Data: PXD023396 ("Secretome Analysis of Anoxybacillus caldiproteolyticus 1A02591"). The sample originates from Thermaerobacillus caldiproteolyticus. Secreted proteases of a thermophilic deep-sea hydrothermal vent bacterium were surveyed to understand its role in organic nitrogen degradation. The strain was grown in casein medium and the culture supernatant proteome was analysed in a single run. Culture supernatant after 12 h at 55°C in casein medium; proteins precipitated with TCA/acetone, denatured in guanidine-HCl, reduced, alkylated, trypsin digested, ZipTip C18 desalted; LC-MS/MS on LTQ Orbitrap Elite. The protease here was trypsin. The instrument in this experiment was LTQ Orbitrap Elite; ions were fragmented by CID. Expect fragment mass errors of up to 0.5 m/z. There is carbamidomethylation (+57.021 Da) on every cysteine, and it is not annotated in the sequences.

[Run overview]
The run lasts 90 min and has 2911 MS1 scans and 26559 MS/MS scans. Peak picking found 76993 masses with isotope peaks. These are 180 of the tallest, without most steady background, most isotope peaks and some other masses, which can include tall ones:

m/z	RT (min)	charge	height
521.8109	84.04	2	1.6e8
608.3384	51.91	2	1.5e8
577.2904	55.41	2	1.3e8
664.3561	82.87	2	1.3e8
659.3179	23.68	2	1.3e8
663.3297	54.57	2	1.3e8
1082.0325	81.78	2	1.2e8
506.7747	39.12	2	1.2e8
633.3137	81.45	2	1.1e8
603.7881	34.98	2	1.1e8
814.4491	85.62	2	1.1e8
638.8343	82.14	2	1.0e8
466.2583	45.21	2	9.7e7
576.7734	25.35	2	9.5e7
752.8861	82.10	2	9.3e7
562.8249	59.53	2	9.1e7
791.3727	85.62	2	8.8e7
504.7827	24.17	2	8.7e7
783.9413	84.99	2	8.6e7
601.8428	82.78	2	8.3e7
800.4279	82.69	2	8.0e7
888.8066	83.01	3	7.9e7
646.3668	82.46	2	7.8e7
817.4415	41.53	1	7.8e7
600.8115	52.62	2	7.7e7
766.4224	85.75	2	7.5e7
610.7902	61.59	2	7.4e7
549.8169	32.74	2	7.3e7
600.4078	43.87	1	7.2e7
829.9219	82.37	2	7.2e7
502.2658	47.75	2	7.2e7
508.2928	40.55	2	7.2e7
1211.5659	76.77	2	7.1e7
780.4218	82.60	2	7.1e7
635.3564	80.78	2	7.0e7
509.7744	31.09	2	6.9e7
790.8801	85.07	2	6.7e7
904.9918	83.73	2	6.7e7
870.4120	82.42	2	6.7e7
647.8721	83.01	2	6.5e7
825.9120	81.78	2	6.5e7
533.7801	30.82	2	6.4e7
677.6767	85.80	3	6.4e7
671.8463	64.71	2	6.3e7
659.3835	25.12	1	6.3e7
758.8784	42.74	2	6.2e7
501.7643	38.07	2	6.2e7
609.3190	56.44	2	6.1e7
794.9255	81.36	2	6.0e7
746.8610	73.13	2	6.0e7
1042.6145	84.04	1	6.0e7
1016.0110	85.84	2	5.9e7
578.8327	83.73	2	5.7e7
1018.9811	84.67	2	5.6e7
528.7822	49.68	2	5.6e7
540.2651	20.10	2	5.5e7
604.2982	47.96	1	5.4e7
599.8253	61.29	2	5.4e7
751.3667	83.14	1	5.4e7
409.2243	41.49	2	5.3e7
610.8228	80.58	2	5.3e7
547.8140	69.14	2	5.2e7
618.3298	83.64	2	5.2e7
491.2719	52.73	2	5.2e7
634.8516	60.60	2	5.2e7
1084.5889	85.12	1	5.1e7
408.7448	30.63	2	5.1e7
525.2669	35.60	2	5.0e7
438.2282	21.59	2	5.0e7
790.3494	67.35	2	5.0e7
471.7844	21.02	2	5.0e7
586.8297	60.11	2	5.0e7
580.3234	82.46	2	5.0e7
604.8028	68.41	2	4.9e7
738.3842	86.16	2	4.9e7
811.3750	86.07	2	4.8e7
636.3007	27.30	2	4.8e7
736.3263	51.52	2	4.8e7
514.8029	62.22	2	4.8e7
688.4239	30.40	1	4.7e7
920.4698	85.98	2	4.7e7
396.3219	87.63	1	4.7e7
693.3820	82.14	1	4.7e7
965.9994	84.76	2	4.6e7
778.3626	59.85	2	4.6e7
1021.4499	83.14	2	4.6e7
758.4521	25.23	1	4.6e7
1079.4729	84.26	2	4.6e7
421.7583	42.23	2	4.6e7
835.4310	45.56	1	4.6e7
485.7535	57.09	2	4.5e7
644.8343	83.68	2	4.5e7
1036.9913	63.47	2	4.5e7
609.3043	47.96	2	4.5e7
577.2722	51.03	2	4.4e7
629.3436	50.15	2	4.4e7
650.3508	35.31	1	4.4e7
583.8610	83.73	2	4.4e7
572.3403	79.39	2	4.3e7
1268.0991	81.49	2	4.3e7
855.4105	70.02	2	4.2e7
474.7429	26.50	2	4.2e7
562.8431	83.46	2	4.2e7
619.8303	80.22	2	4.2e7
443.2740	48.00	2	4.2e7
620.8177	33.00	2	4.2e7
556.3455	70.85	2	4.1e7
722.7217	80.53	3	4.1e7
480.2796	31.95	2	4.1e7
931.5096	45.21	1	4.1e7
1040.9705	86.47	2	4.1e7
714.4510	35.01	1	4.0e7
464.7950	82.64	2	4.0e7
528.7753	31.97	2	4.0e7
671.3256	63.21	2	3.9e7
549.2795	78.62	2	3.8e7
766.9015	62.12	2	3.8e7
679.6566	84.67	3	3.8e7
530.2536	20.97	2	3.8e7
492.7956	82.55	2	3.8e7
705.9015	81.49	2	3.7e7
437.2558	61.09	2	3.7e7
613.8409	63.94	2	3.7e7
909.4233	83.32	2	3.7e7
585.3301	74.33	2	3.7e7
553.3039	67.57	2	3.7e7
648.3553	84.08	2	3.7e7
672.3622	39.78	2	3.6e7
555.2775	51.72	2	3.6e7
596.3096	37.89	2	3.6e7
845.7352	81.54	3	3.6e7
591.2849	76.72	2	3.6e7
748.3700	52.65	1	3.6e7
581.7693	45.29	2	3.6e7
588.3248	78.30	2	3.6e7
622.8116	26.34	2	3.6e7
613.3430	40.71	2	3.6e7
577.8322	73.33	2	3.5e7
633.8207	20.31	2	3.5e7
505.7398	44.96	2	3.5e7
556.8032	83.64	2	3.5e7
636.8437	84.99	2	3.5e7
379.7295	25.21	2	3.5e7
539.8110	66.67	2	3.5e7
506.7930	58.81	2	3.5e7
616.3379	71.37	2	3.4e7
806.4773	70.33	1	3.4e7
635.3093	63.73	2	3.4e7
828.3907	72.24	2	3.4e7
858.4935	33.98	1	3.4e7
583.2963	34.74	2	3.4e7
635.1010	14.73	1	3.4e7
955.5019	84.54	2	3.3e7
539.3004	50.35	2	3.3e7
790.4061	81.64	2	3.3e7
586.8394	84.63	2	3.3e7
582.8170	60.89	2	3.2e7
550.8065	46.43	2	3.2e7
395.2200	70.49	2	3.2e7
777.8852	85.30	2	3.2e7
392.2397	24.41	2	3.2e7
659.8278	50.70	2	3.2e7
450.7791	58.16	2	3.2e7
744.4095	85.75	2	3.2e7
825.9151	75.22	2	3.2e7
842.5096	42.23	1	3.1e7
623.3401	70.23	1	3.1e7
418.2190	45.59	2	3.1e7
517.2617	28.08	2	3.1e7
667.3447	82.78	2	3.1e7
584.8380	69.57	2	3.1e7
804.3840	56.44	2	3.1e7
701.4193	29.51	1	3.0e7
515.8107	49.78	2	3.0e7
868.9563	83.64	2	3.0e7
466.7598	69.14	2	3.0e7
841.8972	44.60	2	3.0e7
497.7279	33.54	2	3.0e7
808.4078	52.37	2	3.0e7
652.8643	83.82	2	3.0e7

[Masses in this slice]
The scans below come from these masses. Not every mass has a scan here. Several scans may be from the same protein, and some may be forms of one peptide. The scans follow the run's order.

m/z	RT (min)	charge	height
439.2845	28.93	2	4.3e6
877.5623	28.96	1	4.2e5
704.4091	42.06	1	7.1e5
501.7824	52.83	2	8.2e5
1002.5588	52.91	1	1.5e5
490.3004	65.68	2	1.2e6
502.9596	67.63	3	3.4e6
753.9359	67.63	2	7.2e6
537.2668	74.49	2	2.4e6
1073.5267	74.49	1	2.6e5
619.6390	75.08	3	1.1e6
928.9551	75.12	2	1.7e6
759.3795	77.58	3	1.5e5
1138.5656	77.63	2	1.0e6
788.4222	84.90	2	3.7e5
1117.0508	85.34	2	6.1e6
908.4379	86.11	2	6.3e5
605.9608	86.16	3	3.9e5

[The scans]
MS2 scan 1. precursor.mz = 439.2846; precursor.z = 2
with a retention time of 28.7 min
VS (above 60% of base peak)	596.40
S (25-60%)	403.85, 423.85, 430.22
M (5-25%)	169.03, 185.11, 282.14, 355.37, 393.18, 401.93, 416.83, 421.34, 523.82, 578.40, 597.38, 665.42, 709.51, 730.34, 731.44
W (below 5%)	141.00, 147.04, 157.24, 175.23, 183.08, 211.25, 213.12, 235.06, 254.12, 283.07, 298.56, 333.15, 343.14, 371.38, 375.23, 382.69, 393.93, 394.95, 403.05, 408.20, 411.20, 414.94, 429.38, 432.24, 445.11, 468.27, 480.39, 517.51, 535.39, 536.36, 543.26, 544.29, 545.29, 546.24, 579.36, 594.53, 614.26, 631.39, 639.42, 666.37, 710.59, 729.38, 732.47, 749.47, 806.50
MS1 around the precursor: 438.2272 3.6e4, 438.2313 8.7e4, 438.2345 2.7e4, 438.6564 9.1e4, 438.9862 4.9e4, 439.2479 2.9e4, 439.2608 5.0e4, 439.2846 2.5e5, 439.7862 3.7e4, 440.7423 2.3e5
Candidate: APIPRPVK 98%
Protein: 2-keto-4-pentenoate hydratase/2-oxohepta-3-ene-1,7-dioic acid hydratase in catechol pathway (HNR31_001631, A0A7V9Z6K0, Thermaerobacillus caldiproteolyticus)
Fragment matches: 141.00: a2+; 147.04: y1+; 169.03: b2+; 254.12: a3+; 282.14: b3+; 343.14: y3+; 355.37: y6++; 403.85: y7++; 430.22: prec-H2O++; 535.39: b5+; 578.40: y5-H2O+; 596.40: y5+; 597.38: y5+ iso1; 709.51: y6+; 710.59: y6+ iso1; 731.44: b7+; 732.47: b7+ iso1

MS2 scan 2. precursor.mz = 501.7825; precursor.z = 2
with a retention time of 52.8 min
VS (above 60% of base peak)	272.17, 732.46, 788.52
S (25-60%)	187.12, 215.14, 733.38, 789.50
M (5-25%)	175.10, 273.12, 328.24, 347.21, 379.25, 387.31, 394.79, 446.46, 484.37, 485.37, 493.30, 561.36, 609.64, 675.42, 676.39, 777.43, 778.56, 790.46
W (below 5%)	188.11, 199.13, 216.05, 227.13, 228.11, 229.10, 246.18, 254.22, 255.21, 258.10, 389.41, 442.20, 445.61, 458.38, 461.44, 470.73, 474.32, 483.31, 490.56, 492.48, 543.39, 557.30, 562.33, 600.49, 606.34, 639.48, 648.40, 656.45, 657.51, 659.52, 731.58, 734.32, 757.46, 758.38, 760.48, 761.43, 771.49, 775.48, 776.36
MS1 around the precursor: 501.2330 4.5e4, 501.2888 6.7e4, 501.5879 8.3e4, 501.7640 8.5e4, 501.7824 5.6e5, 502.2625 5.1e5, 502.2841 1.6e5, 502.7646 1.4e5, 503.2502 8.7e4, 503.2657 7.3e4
Candidate: TIINDVTAR 99%
Protein: 2-keto-4-pentenoate hydratase/2-oxohepta-3-ene-1,7-dioic acid hydratase in catechol pathway (HNR31_001631, A0A7V9Z6K0, Thermaerobacillus caldiproteolyticus)
Fragment matches: 175.10: y1+; 187.12: a2+; 215.14: b2+; 246.18: y2+; 272.17: y5-H2O++; 328.24: b3+; 347.21: y3+; 394.79: y7++; 442.20: b4+; 543.39: y5-H2O+; 557.30: b5+; 561.36: y5+; 562.33: y5+ iso1; 656.45: b6+; 657.51: b6+ iso1; 675.42: y6+; 676.39: y6+ iso1; 757.46: b7+; 758.38: b7+ iso1; 788.52: y7+; 789.50: y7+ iso1

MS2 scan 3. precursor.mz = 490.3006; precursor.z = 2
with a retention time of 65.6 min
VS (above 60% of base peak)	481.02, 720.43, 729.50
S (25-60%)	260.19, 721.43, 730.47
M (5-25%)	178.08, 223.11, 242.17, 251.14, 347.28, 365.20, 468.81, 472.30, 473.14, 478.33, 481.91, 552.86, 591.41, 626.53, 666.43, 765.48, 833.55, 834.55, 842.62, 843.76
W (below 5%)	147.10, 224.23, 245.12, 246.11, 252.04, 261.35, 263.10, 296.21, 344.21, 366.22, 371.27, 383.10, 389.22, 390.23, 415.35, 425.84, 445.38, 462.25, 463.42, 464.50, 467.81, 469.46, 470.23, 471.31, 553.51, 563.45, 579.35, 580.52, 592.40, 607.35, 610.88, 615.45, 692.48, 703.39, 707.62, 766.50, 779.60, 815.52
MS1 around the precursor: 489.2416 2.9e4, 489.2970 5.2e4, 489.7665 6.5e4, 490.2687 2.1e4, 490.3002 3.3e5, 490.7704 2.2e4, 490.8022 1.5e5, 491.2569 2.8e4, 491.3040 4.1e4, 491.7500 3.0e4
Candidate: HDLLQLIK 40%; else HLDLQLIK 30%
The order of two neighbouring residues is in doubt.
Protein: Cytosolic protein (HNR31_002164, A0A7W0BY69, Thermaerobacillus caldiproteolyticus), if the peptide is right
Fragment matches (best match): 147.10: y1+; 251.14: y4++; 260.19: y2+; 481.02: prec-H2O++; 607.35: b5+; 703.39: b6-NH3+; 720.43: b6+; 721.43: b6+ iso1; 815.52: b7-H2O+; 833.55: b7+; 834.55: b7+ iso1; 842.62: y7+; 843.76: y7+ iso1

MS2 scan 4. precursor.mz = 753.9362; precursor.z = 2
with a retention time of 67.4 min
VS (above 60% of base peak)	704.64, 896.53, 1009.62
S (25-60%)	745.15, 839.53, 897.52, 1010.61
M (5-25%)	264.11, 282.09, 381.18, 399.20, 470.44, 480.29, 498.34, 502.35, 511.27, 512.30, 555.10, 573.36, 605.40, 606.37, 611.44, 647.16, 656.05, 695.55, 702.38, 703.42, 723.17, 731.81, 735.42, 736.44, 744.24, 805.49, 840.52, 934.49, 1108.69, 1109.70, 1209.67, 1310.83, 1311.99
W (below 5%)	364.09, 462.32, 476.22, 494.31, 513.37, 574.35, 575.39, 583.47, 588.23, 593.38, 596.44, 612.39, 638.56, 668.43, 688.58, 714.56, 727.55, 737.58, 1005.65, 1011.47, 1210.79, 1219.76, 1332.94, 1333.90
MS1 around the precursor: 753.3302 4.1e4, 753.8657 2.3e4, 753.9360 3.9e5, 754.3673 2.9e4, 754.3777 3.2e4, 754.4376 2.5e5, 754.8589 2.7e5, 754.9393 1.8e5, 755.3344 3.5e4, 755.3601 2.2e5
Candidate: VPTTVIGHEATILR 99%
Protein: 2-keto-4-pentenoate hydratase/2-oxohepta-3-ene-1,7-dioic acid hydratase in catechol pathway (HNR31_001631, A0A7V9Z6K0, Thermaerobacillus caldiproteolyticus)
Fragment matches: 381.18: b4-H2O+; 399.20: b4+; 470.44: a5+; 480.29: b5-H2O+; 498.34: b5+; 502.35: y4+; 573.36: y5+; 574.35: y5+ iso1; 583.47: a6+; 593.38: b6-H2O+; 605.40: y11++; 611.44: b6+; 612.39: b6+ iso1; 656.05: y12++; 668.43: b7+; 695.55: y13-H2O++; 702.38: y6+; 703.42: y6+ iso1; 704.64: y13++; 745.15: prec-H2O++; 805.49: b8+; 839.53: y7+; 840.52: y7+ iso1; 896.53: y8+; 897.52: y8+ iso1; 934.49: b9+; 1005.65: b10+; 1009.62: y9+; 1010.61: y9+ iso1; 1108.69: y10+; 1109.70: y10+ iso1; 1209.67: y11+; 1210.79: y11+ iso1; 1219.76: b12+; 1310.83: y12+; 1311.99: y12+ iso1

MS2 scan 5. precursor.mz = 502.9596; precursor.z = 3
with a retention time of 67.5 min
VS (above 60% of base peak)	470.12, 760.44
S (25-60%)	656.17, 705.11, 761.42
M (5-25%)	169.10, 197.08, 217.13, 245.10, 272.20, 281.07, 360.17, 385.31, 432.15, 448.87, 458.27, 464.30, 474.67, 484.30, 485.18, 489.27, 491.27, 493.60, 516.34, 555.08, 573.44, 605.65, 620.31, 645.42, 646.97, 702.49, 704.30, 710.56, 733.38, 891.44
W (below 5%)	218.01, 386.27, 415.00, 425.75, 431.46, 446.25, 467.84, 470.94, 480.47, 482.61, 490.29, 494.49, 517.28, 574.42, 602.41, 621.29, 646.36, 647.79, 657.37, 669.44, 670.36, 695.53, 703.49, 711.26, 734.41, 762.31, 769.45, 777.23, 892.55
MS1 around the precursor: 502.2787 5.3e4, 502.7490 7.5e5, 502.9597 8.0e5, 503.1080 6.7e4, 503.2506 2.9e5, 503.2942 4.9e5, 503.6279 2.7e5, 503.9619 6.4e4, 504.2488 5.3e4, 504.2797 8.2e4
Same neutral mass as scan 4, at another charge and at about the same time. Shared peaks include scan 4's y5+, y6+, y11++, y12++ and y13++.
Candidate: VPTTVIGHEATILR 99%
Protein: 2-keto-4-pentenoate hydratase/2-oxohepta-3-ene-1,7-dioic acid hydratase in catechol pathway (HNR31_001631, A0A7V9Z6K0, Thermaerobacillus caldiproteolyticus)
Fragment matches: 169.10: a2+; 197.08: b2+; 448.87: y8++; 467.84: b9++; 470.12: y13+++; 484.30: y4-H2O+; 555.08: y10++; 573.44: y5+; 574.42: y5+ iso1; 605.65: y11++; 656.17: y12++; 702.49: y6+; 703.49: y6+ iso1; 704.30: y13++

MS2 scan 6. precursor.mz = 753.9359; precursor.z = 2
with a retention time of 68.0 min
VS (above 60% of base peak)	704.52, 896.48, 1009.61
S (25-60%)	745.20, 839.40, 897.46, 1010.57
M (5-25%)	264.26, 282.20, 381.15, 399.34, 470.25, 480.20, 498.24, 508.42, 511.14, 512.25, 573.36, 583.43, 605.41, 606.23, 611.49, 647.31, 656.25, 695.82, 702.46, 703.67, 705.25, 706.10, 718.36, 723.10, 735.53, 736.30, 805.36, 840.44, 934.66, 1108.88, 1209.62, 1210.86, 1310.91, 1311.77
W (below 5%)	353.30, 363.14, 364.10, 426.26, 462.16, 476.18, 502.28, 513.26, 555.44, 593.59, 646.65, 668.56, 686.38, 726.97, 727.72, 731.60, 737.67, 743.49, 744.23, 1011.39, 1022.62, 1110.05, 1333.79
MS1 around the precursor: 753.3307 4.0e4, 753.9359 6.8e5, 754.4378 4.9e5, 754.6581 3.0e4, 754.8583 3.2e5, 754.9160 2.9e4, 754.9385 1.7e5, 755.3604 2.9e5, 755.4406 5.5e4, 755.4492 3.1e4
Same neutral mass as scan 5, in a different charge state and at about the same time. Recurring here: that scan's y5+, y6+, y11++, y12++ and y13++.
Candidate: VPTTVIGHEATILR 99%
Protein: 2-keto-4-pentenoate hydratase/2-oxohepta-3-ene-1,7-dioic acid hydratase in catechol pathway (HNR31_001631, A0A7V9Z6K0, Thermaerobacillus caldiproteolyticus)
Fragment matches: 381.15: b4-H2O+; 399.34: b4+; 470.25: a5+; 480.20: b5-H2O+; 498.24: b5+; 502.28: y4+; 573.36: y5+; 583.43: a6+; 605.41: y11++; 611.49: b6+; 656.25: y12++; 668.56: b7+; 702.46: y6+; 704.52: y13++; 745.20: prec-H2O++; 805.36: b8+; 839.40: y7+; 840.44: y7+ iso1; 896.48: y8+; 897.46: y8+ iso1; 934.66: b9+; 1009.61: y9+; 1010.57: y9+ iso1; 1108.88: y10+; 1110.05: y10+ iso1; 1209.62: y11+; 1310.91: y12+; 1311.77: y12+ iso1

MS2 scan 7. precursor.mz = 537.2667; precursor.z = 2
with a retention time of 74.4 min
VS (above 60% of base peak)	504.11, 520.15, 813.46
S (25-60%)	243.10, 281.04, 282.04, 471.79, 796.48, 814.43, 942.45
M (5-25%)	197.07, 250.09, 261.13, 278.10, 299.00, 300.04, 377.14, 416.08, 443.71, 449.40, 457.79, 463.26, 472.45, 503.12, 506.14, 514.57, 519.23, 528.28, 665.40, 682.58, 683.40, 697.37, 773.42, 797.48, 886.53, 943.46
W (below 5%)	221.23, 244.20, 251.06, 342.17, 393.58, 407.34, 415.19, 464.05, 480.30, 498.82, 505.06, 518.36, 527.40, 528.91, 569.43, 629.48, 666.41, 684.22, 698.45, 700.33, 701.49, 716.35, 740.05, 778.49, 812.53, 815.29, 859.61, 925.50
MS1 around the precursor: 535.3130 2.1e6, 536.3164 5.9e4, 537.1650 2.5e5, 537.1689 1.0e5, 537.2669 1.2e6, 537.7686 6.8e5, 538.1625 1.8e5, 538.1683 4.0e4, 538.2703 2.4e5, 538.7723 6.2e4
Candidate: NYVDHAIEL 99%
Protein: 2-keto-4-pentenoate hydratase/2-oxohepta-3-ene-1,7-dioic acid hydratase in catechol pathway (HNR31_001631, A0A7V9Z6K0, Thermaerobacillus caldiproteolyticus)
Fragment matches: 243.10: y2-H2O+; 250.09: a2+; 261.13: y2+ or b2-NH3+; 278.10: b2+; 377.14: b3+; 480.30: y8++; 528.28: prec-H2O++; 697.37: y6+; 698.45: y6+ iso1; 700.33: b6+; 701.49: b6+ iso1; 778.49: y7-H2O+; 796.48: y7+; 797.48: y7+ iso1; 813.46: b7+; 814.43: b7+ iso1; 925.50: b8-NH3+; 942.45: b8+; 943.46: b8+ iso1

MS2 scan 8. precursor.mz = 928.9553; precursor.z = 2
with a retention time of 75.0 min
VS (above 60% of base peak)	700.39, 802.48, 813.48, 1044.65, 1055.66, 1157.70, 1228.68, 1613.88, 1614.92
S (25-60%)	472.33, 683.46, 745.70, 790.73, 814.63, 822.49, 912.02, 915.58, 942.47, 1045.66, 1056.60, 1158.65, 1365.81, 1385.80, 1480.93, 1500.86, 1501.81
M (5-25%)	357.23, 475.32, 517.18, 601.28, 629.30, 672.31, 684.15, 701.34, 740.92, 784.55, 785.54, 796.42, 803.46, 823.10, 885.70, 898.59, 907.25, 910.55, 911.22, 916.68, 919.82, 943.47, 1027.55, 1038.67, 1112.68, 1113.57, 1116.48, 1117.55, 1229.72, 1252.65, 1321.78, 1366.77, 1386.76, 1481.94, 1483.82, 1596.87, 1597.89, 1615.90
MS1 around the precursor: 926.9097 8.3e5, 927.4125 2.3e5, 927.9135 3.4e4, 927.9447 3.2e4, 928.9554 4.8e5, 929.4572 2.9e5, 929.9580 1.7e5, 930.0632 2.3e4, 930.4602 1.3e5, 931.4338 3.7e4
Relative to scan 7, the neutral mass is about 783.38 Da heavier. Shared peaks include that scan's b6+, b7+ and b8+. Shifted by that mass: that scan's y6+ to 1480.93 (y14+ here).
Candidate: NYVDHAIELGSADDIPK 99%
Protein: 2-keto-4-pentenoate hydratase/2-oxohepta-3-ene-1,7-dioic acid hydratase in catechol pathway (HNR31_001631, A0A7V9Z6K0, Thermaerobacillus caldiproteolyticus)
Fragment matches: 357.23: y3+; 472.33: y4+; 475.32: b4-NH3+; 601.28: a5+; 629.30: b5+; 672.31: a6+; 683.46: y13++ or b6-NH3+; 700.39: b6+; 701.34: b6+ iso1; 740.92: y14++; 790.73: y15++; 796.42: b7-NH3+; 802.48: y8+; 803.46: y8+ iso1; 813.48: b7+; 814.63: b7+ iso1; 898.59: y9-NH3+; 915.58: y9+; 916.68: y9+ iso1; 942.47: b8+; 943.47: b8+ iso1; 1027.55: y10-NH3+; 1038.67: b9-NH3+; 1044.65: y10+; 1045.66: y10+ iso1; 1055.66: b9+; 1056.60: b9+ iso1; 1112.68: b10+; 1113.57: b10+ iso1; 1157.70: y11+; 1158.65: y11+ iso1; 1228.68: y12+; 1229.72: y12+ iso1; 1252.65: b12-H2O+; 1365.81: y13+; 1366.77: y13+ iso1; 1385.80: b13+; 1386.76: b13+ iso1; 1480.93: y14+; 1481.94: y14+ iso1; 1483.82: b14-NH3+; 1500.86: b14+; 1501.81: b14+ iso1; 1596.87: b15-NH3+; 1597.89: b15-NH3+ iso1; 1613.88: b15+; 1614.92: b15+ iso1

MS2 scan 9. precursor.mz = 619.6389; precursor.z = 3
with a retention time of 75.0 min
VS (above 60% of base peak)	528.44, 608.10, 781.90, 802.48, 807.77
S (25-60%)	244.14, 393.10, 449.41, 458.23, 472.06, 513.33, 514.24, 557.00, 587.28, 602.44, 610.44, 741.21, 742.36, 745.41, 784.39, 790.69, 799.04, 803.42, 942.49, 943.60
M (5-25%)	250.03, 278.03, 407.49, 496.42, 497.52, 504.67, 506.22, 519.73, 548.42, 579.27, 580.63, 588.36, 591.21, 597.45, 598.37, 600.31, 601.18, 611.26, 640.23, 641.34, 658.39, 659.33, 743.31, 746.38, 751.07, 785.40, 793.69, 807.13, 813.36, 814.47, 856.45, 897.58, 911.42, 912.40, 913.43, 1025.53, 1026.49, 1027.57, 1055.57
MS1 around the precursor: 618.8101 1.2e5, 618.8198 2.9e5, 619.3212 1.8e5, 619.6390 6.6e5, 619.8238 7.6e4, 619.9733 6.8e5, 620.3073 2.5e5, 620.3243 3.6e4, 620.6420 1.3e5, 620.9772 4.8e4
The same neutral mass as scan 8, in a different charge state and at about the same time. The peaks in common include scan 8's b7+, b8+, b9+, y8+, y14++ and y15++.
Candidate: NYVDHAIELGSADDIPK 99%
Protein: 2-keto-4-pentenoate hydratase/2-oxohepta-3-ene-1,7-dioic acid hydratase in catechol pathway (HNR31_001631, A0A7V9Z6K0, Thermaerobacillus caldiproteolyticus)
Fragment matches: 244.14: y2+; 250.03: a2+; 278.03: b2+; 407.49: b7++; 458.23: y9++; 472.06: b8++; 528.44: b9++; 557.00: b10++; 579.27: y11++; 587.28: y5+; 588.36: y5+ iso1; 600.31: b11++; 641.34: y6-NH3+; 658.39: y6+; 659.33: y6+ iso1; 741.21: y14++; 745.41: y7+; 746.38: y7+ iso1; 751.07: b14++; 790.69: y15++; 802.48: y8+; 803.42: y8+ iso1; 807.77: b15++; 813.36: b7+; 814.47: b7+ iso1; 942.49: b8+; 943.60: b8+ iso1; 1055.57: b9+

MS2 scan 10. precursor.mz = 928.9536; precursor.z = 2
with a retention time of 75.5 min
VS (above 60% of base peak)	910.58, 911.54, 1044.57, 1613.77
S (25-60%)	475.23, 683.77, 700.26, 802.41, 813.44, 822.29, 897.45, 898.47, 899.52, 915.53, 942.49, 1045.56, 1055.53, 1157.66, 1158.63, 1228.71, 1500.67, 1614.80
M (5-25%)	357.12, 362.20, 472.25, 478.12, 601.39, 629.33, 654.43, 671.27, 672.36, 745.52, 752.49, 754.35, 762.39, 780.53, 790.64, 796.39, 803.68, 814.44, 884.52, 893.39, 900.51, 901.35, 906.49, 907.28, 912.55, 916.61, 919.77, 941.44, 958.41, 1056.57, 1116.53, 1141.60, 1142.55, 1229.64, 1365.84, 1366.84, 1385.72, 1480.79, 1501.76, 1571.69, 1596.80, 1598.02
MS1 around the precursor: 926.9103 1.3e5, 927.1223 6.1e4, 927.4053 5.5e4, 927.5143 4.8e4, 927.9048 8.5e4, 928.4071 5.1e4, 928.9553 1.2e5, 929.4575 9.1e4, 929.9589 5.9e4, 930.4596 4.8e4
The same neutral mass as scan 9, at another charge and at about the same time. Recurring here: scan 9's b7+, b8+, b9+, y7+, y8+ and y15++.
Candidate: NYVDHAIELGSADDIPK 99%
Protein: 2-keto-4-pentenoate hydratase/2-oxohepta-3-ene-1,7-dioic acid hydratase in catechol pathway (HNR31_001631, A0A7V9Z6K0, Thermaerobacillus caldiproteolyticus)
Fragment matches: 472.25: y4+; 475.23: b4-NH3+; 601.39: a5+; 629.33: b5+; 683.77: y13++; 700.26: b6+; 745.52: y7+; 790.64: y15++; 796.39: b7-NH3+; 802.41: y8+; 813.44: b7+; 814.44: b7+ iso1; 898.47: y9-NH3+; 915.53: y9+; 916.61: y9+ iso1; 942.49: b8+; 1044.57: y10+; 1045.56: y10+ iso1; 1055.53: b9+; 1056.57: b9+ iso1; 1157.66: y11+; 1158.63: y11+ iso1; 1228.71: y12+; 1229.64: y12+ iso1; 1365.84: y13+; 1366.84: y13+ iso1; 1385.72: b13+; 1480.79: y14+; 1500.67: b14+; 1501.76: b14+ iso1; 1596.80: b15-NH3+; 1613.77: b15+; 1614.80: b15+ iso1

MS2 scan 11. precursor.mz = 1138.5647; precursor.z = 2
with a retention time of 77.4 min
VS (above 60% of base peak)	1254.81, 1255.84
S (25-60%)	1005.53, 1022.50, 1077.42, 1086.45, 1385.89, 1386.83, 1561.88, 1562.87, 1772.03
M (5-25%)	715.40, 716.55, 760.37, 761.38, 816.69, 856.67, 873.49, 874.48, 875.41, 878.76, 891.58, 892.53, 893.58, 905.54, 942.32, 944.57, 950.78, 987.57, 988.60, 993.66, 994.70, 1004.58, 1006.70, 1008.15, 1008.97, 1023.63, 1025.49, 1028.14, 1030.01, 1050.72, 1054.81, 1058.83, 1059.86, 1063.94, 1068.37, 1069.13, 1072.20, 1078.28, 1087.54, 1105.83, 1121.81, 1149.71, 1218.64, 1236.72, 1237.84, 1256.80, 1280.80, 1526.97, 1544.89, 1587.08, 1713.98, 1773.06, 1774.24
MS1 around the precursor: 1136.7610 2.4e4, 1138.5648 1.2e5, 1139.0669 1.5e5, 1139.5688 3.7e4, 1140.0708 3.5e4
Candidate: INGYDQTVMPVNKTPIQDGVS 99%
Protein: Germination protein M (HNR31_000457, A0A7V9Z4C2, Thermaerobacillus caldiproteolyticus)
Fragment matches: 715.40: y7+; 716.55: y7+ iso1; 816.69: y8+; 873.49: b8-H2O+; 891.58: b8+; 944.57: y9+; 950.78: b17++; 1004.58: b9-H2O+; 1005.53: b9-NH3+; 1006.70: b9-NH3+ iso1; 1022.50: b9+; 1023.63: b9+ iso1; 1058.83: y10+; 1059.86: y10+ iso1; 1086.45: b20++; 1218.64: b11+; 1236.72: y12-H2O+; 1237.84: y12-H2O+ iso1; 1254.81: y12+; 1255.84: y12+ iso1; 1385.89: y13+; 1386.83: y13+ iso1; 1544.89: b14-NH3+; 1561.88: b14+; 1562.87: b14+ iso1; 1713.98: y16+; 1772.03: b16+; 1773.06: b16+ iso1

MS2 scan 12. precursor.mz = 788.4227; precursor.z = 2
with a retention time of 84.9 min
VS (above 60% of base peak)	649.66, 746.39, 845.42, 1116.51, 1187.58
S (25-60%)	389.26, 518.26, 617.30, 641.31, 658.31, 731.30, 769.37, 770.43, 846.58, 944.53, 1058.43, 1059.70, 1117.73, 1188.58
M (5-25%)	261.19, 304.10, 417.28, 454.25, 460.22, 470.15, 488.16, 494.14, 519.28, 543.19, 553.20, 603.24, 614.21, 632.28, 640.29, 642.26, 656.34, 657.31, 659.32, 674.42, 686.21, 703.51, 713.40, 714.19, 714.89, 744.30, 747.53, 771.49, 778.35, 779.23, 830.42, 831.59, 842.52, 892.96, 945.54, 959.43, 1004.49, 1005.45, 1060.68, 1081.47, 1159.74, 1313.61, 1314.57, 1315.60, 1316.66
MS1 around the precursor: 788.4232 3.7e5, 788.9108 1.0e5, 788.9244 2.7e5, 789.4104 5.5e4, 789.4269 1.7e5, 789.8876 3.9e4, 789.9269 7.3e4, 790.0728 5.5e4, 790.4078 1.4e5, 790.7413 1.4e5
Candidate: FLQAGDVVEVTIER 99%
Protein: 2-keto-4-pentenoate hydratase/2-oxohepta-3-ene-1,7-dioic acid hydratase in catechol pathway (HNR31_001631, A0A7V9Z6K0, Thermaerobacillus caldiproteolyticus)
Fragment matches: 261.19: b2+; 304.10: y2+; 389.26: b3+; 417.28: y3+; 460.22: b4+; 518.26: y4+; 519.28: y4+ iso1; 614.21: b6-H2O+; 617.30: y5+; 632.28: b6+; 658.31: y12++; 713.40: b7-H2O+; 714.89: y13++; 731.30: b7+; 746.39: y6+; 747.53: y6+ iso1; 830.42: b8+; 831.59: b8+ iso1; 845.42: y7+; 846.58: y7+ iso1; 944.53: y8+; 945.54: y8+ iso1; 959.43: b9+; 1058.43: b10+; 1059.70: y9+; 1060.68: y9+ iso1; 1116.51: y10+; 1187.58: y11+; 1188.58: y11+ iso1; 1315.60: y12+; 1316.66: y12+ iso1

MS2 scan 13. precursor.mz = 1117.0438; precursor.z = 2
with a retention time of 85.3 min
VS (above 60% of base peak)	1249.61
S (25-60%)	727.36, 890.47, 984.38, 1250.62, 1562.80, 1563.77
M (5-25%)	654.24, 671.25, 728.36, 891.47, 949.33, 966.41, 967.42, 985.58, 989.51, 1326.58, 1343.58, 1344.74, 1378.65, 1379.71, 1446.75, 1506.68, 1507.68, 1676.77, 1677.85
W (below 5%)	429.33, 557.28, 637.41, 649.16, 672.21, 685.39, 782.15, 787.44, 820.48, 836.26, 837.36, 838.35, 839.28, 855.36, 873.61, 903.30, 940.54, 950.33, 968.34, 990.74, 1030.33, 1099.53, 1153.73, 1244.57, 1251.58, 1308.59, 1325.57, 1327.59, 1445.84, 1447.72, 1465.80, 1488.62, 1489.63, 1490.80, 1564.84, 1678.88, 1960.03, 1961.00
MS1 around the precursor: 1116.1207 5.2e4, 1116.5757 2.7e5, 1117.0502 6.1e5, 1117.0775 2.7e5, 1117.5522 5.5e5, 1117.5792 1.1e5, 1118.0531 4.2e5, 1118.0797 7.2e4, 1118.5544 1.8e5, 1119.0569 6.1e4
Candidate: WIEQNPSEPYVYPLQDVR 90%
Protein: 2-keto-4-pentenoate hydratase/2-oxohepta-3-ene-1,7-dioic acid hydratase in catechol pathway (HNR31_001631, A0A7V9Z6K0, Thermaerobacillus caldiproteolyticus)
Fragment matches: 557.28: b4+; 654.24: b5-NH3+; 671.25: b5+; 672.21: b5+ iso1; 727.36: y6+; 728.36: y6+ iso1; 782.15: y13++; 838.35: b7-NH3+; 855.36: b7+; 890.47: y7+; 891.47: y7+ iso1; 966.41: b8-H2O+; 967.42: b8-NH3+; 968.34: b8-NH3+ iso1; 984.38: b8+; 985.58: b8+ iso1; 989.51: y8+; 1244.57: b10+; 1249.61: y10+; 1250.62: y10+ iso1; 1325.57: b11-H2O+; 1326.58: b11-NH3+; 1327.59: b11-NH3+ iso1; 1343.58: b11+; 1344.74: b11+ iso1; 1378.65: y11+; 1379.71: y11+ iso1; 1465.80: y12+; 1488.62: b12-H2O+; 1489.63: b12-NH3+; 1490.80: b12-NH3+ iso1; 1506.68: b12+; 1507.68: b12+ iso1; 1562.80: y13+; 1563.77: y13+ iso1; 1676.77: y14+; 1677.85: y14+ iso1; 1960.03: b16+; 1961.00: b16+ iso1

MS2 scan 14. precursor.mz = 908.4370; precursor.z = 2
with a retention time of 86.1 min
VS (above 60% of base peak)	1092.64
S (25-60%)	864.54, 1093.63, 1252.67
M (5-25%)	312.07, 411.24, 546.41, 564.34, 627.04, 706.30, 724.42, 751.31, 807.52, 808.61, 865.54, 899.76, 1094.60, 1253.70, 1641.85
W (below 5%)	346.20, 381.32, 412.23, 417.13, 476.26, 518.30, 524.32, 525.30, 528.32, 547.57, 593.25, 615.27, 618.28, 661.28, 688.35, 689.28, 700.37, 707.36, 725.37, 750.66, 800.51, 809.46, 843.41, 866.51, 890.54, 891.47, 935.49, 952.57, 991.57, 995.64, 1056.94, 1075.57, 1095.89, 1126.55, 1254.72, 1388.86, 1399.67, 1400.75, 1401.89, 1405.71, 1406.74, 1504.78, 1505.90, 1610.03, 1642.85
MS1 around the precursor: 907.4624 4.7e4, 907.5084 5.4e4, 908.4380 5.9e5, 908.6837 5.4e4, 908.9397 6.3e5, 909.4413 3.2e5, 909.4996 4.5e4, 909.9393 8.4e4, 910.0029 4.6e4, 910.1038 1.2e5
Candidate: SLDTFCPMGPWIVHR 99%
Protein: 2-keto-4-pentenoate hydratase/2-oxohepta-3-ene-1,7-dioic acid hydratase in catechol pathway (HNR31_001631, A0A7V9Z6K0, Thermaerobacillus caldiproteolyticus)
Fragment matches: 411.24: y3+; 412.23: y3+ iso1; 417.13: b4+; 524.32: y4+; 525.30: y4+ iso1; 546.41: b5-H2O+; 564.34: b5+; 627.04: y10++; 700.37: y11++; 706.30: b6-H2O+; 724.42: b6+; 725.37: b6+ iso1; 751.31: y12++; 807.52: y6+; 808.61: y13++; 864.54: y7+; 865.54: y7+ iso1; 952.57: b8+; 991.57: b9-H2O+; 995.64: y8+; 1075.57: y9-NH3+; 1092.64: y9+; 1093.63: y9+ iso1; 1252.67: y10+; 1253.70: y10+ iso1; 1399.67: y11+; 1400.75: y11+ iso1; 1405.71: b12+; 1406.74: b12+ iso1; 1504.78: b13+; 1505.90: b13+ iso1; 1641.85: b14+; 1642.85: b14+ iso1

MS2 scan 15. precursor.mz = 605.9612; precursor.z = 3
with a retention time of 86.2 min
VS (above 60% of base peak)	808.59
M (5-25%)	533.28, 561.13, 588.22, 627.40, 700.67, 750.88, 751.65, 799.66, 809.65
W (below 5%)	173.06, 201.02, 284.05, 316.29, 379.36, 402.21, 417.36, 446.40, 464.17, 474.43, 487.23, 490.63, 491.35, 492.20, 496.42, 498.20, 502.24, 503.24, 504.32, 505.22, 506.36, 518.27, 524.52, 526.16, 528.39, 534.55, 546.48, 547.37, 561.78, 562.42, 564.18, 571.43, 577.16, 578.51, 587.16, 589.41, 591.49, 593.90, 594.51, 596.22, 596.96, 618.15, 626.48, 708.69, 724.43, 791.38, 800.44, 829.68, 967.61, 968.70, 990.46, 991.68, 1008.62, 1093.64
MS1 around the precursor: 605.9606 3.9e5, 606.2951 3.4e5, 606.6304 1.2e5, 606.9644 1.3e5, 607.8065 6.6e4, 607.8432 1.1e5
Same neutral mass as scan 14, at another charge and at about the same time. The peaks in common include that scan's b4+, y11++, y12++ and y13++.
Candidate: SLDTFCPMGPWIVHR 99%
Protein: 2-keto-4-pentenoate hydratase/2-oxohepta-3-ene-1,7-dioic acid hydratase in catechol pathway (HNR31_001631, A0A7V9Z6K0, Thermaerobacillus caldiproteolyticus)
Fragment matches: 316.29: b3+; 417.36: b4+; 496.42: b9-H2O++; 505.22: b9++; 700.67: y11++; 750.88: y12++; 799.66: y13-H2O++; 808.59: y13++

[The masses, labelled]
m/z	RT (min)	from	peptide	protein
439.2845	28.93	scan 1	APIPRPVK	2-keto-4-pentenoate hydratase/2-oxohepta-3-ene-1,7-dioic acid hydratase in catechol pathway (A0A7V9Z6K0)
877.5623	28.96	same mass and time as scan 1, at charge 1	APIPRPVK	2-keto-4-pentenoate hydratase/2-oxohepta-3-ene-1,7-dioic acid hydratase in catechol pathway (A0A7V9Z6K0)
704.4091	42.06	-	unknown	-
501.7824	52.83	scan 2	TIINDVTAR	2-keto-4-pentenoate hydratase/2-oxohepta-3-ene-1,7-dioic acid hydratase in catechol pathway (A0A7V9Z6K0)
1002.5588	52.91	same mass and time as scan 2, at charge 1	TIINDVTAR	2-keto-4-pentenoate hydratase/2-oxohepta-3-ene-1,7-dioic acid hydratase in catechol pathway (A0A7V9Z6K0)
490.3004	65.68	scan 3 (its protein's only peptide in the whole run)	HDLLQLIK (only a guess)	Cytosolic protein (A0A7W0BY69), if the peptide is right (rests on one peptide)
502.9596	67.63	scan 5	VPTTVIGHEATILR	2-keto-4-pentenoate hydratase/2-oxohepta-3-ene-1,7-dioic acid hydratase in catechol pathway (A0A7V9Z6K0)
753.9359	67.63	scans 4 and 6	VPTTVIGHEATILR	2-keto-4-pentenoate hydratase/2-oxohepta-3-ene-1,7-dioic acid hydratase in catechol pathway (A0A7V9Z6K0)
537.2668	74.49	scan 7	NYVDHAIEL	2-keto-4-pentenoate hydratase/2-oxohepta-3-ene-1,7-dioic acid hydratase in catechol pathway (A0A7V9Z6K0)
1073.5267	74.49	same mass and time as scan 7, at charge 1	NYVDHAIEL	2-keto-4-pentenoate hydratase/2-oxohepta-3-ene-1,7-dioic acid hydratase in catechol pathway (A0A7V9Z6K0)
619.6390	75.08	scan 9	NYVDHAIELGSADDIPK	2-keto-4-pentenoate hydratase/2-oxohepta-3-ene-1,7-dioic acid hydratase in catechol pathway (A0A7V9Z6K0)
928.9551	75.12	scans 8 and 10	NYVDHAIELGSADDIPK	2-keto-4-pentenoate hydratase/2-oxohepta-3-ene-1,7-dioic acid hydratase in catechol pathway (A0A7V9Z6K0)
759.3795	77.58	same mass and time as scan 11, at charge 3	INGYDQTVMPVNKTPIQDGVS	Germination protein M (A0A7V9Z4C2)
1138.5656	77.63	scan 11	INGYDQTVMPVNKTPIQDGVS	Germination protein M (A0A7V9Z4C2)
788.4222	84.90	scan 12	FLQAGDVVEVTIER	2-keto-4-pentenoate hydratase/2-oxohepta-3-ene-1,7-dioic acid hydratase in catechol pathway (A0A7V9Z6K0)
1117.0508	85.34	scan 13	WIEQNPSEPYVYPLQDVR	2-keto-4-pentenoate hydratase/2-oxohepta-3-ene-1,7-dioic acid hydratase in catechol pathway (A0A7V9Z6K0)
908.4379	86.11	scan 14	SLDTFCPMGPWIVHR	2-keto-4-pentenoate hydratase/2-oxohepta-3-ene-1,7-dioic acid hydratase in catechol pathway (A0A7V9Z6K0)
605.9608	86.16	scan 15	SLDTFCPMGPWIVHR	2-keto-4-pentenoate hydratase/2-oxohepta-3-ene-1,7-dioic acid hydratase in catechol pathway (A0A7V9Z6K0)

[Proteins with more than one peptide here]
- Scans 1, 2, 4, 5, 6, 7, 8, 9, 10, 12, 13, 14 and 15: 8 peptides of 2-keto-4-pentenoate hydratase/2-oxohepta-3-ene-1,7-dioic acid hydratase in catechol pathway (HNR31_001631, A0A7V9Z6K0, Thermaerobacillus caldiproteolyticus). These scans cover residues 63-80, 83-90, 98-114, 122-135, 173-181, 195-209 and 277-290 of its 300 residues.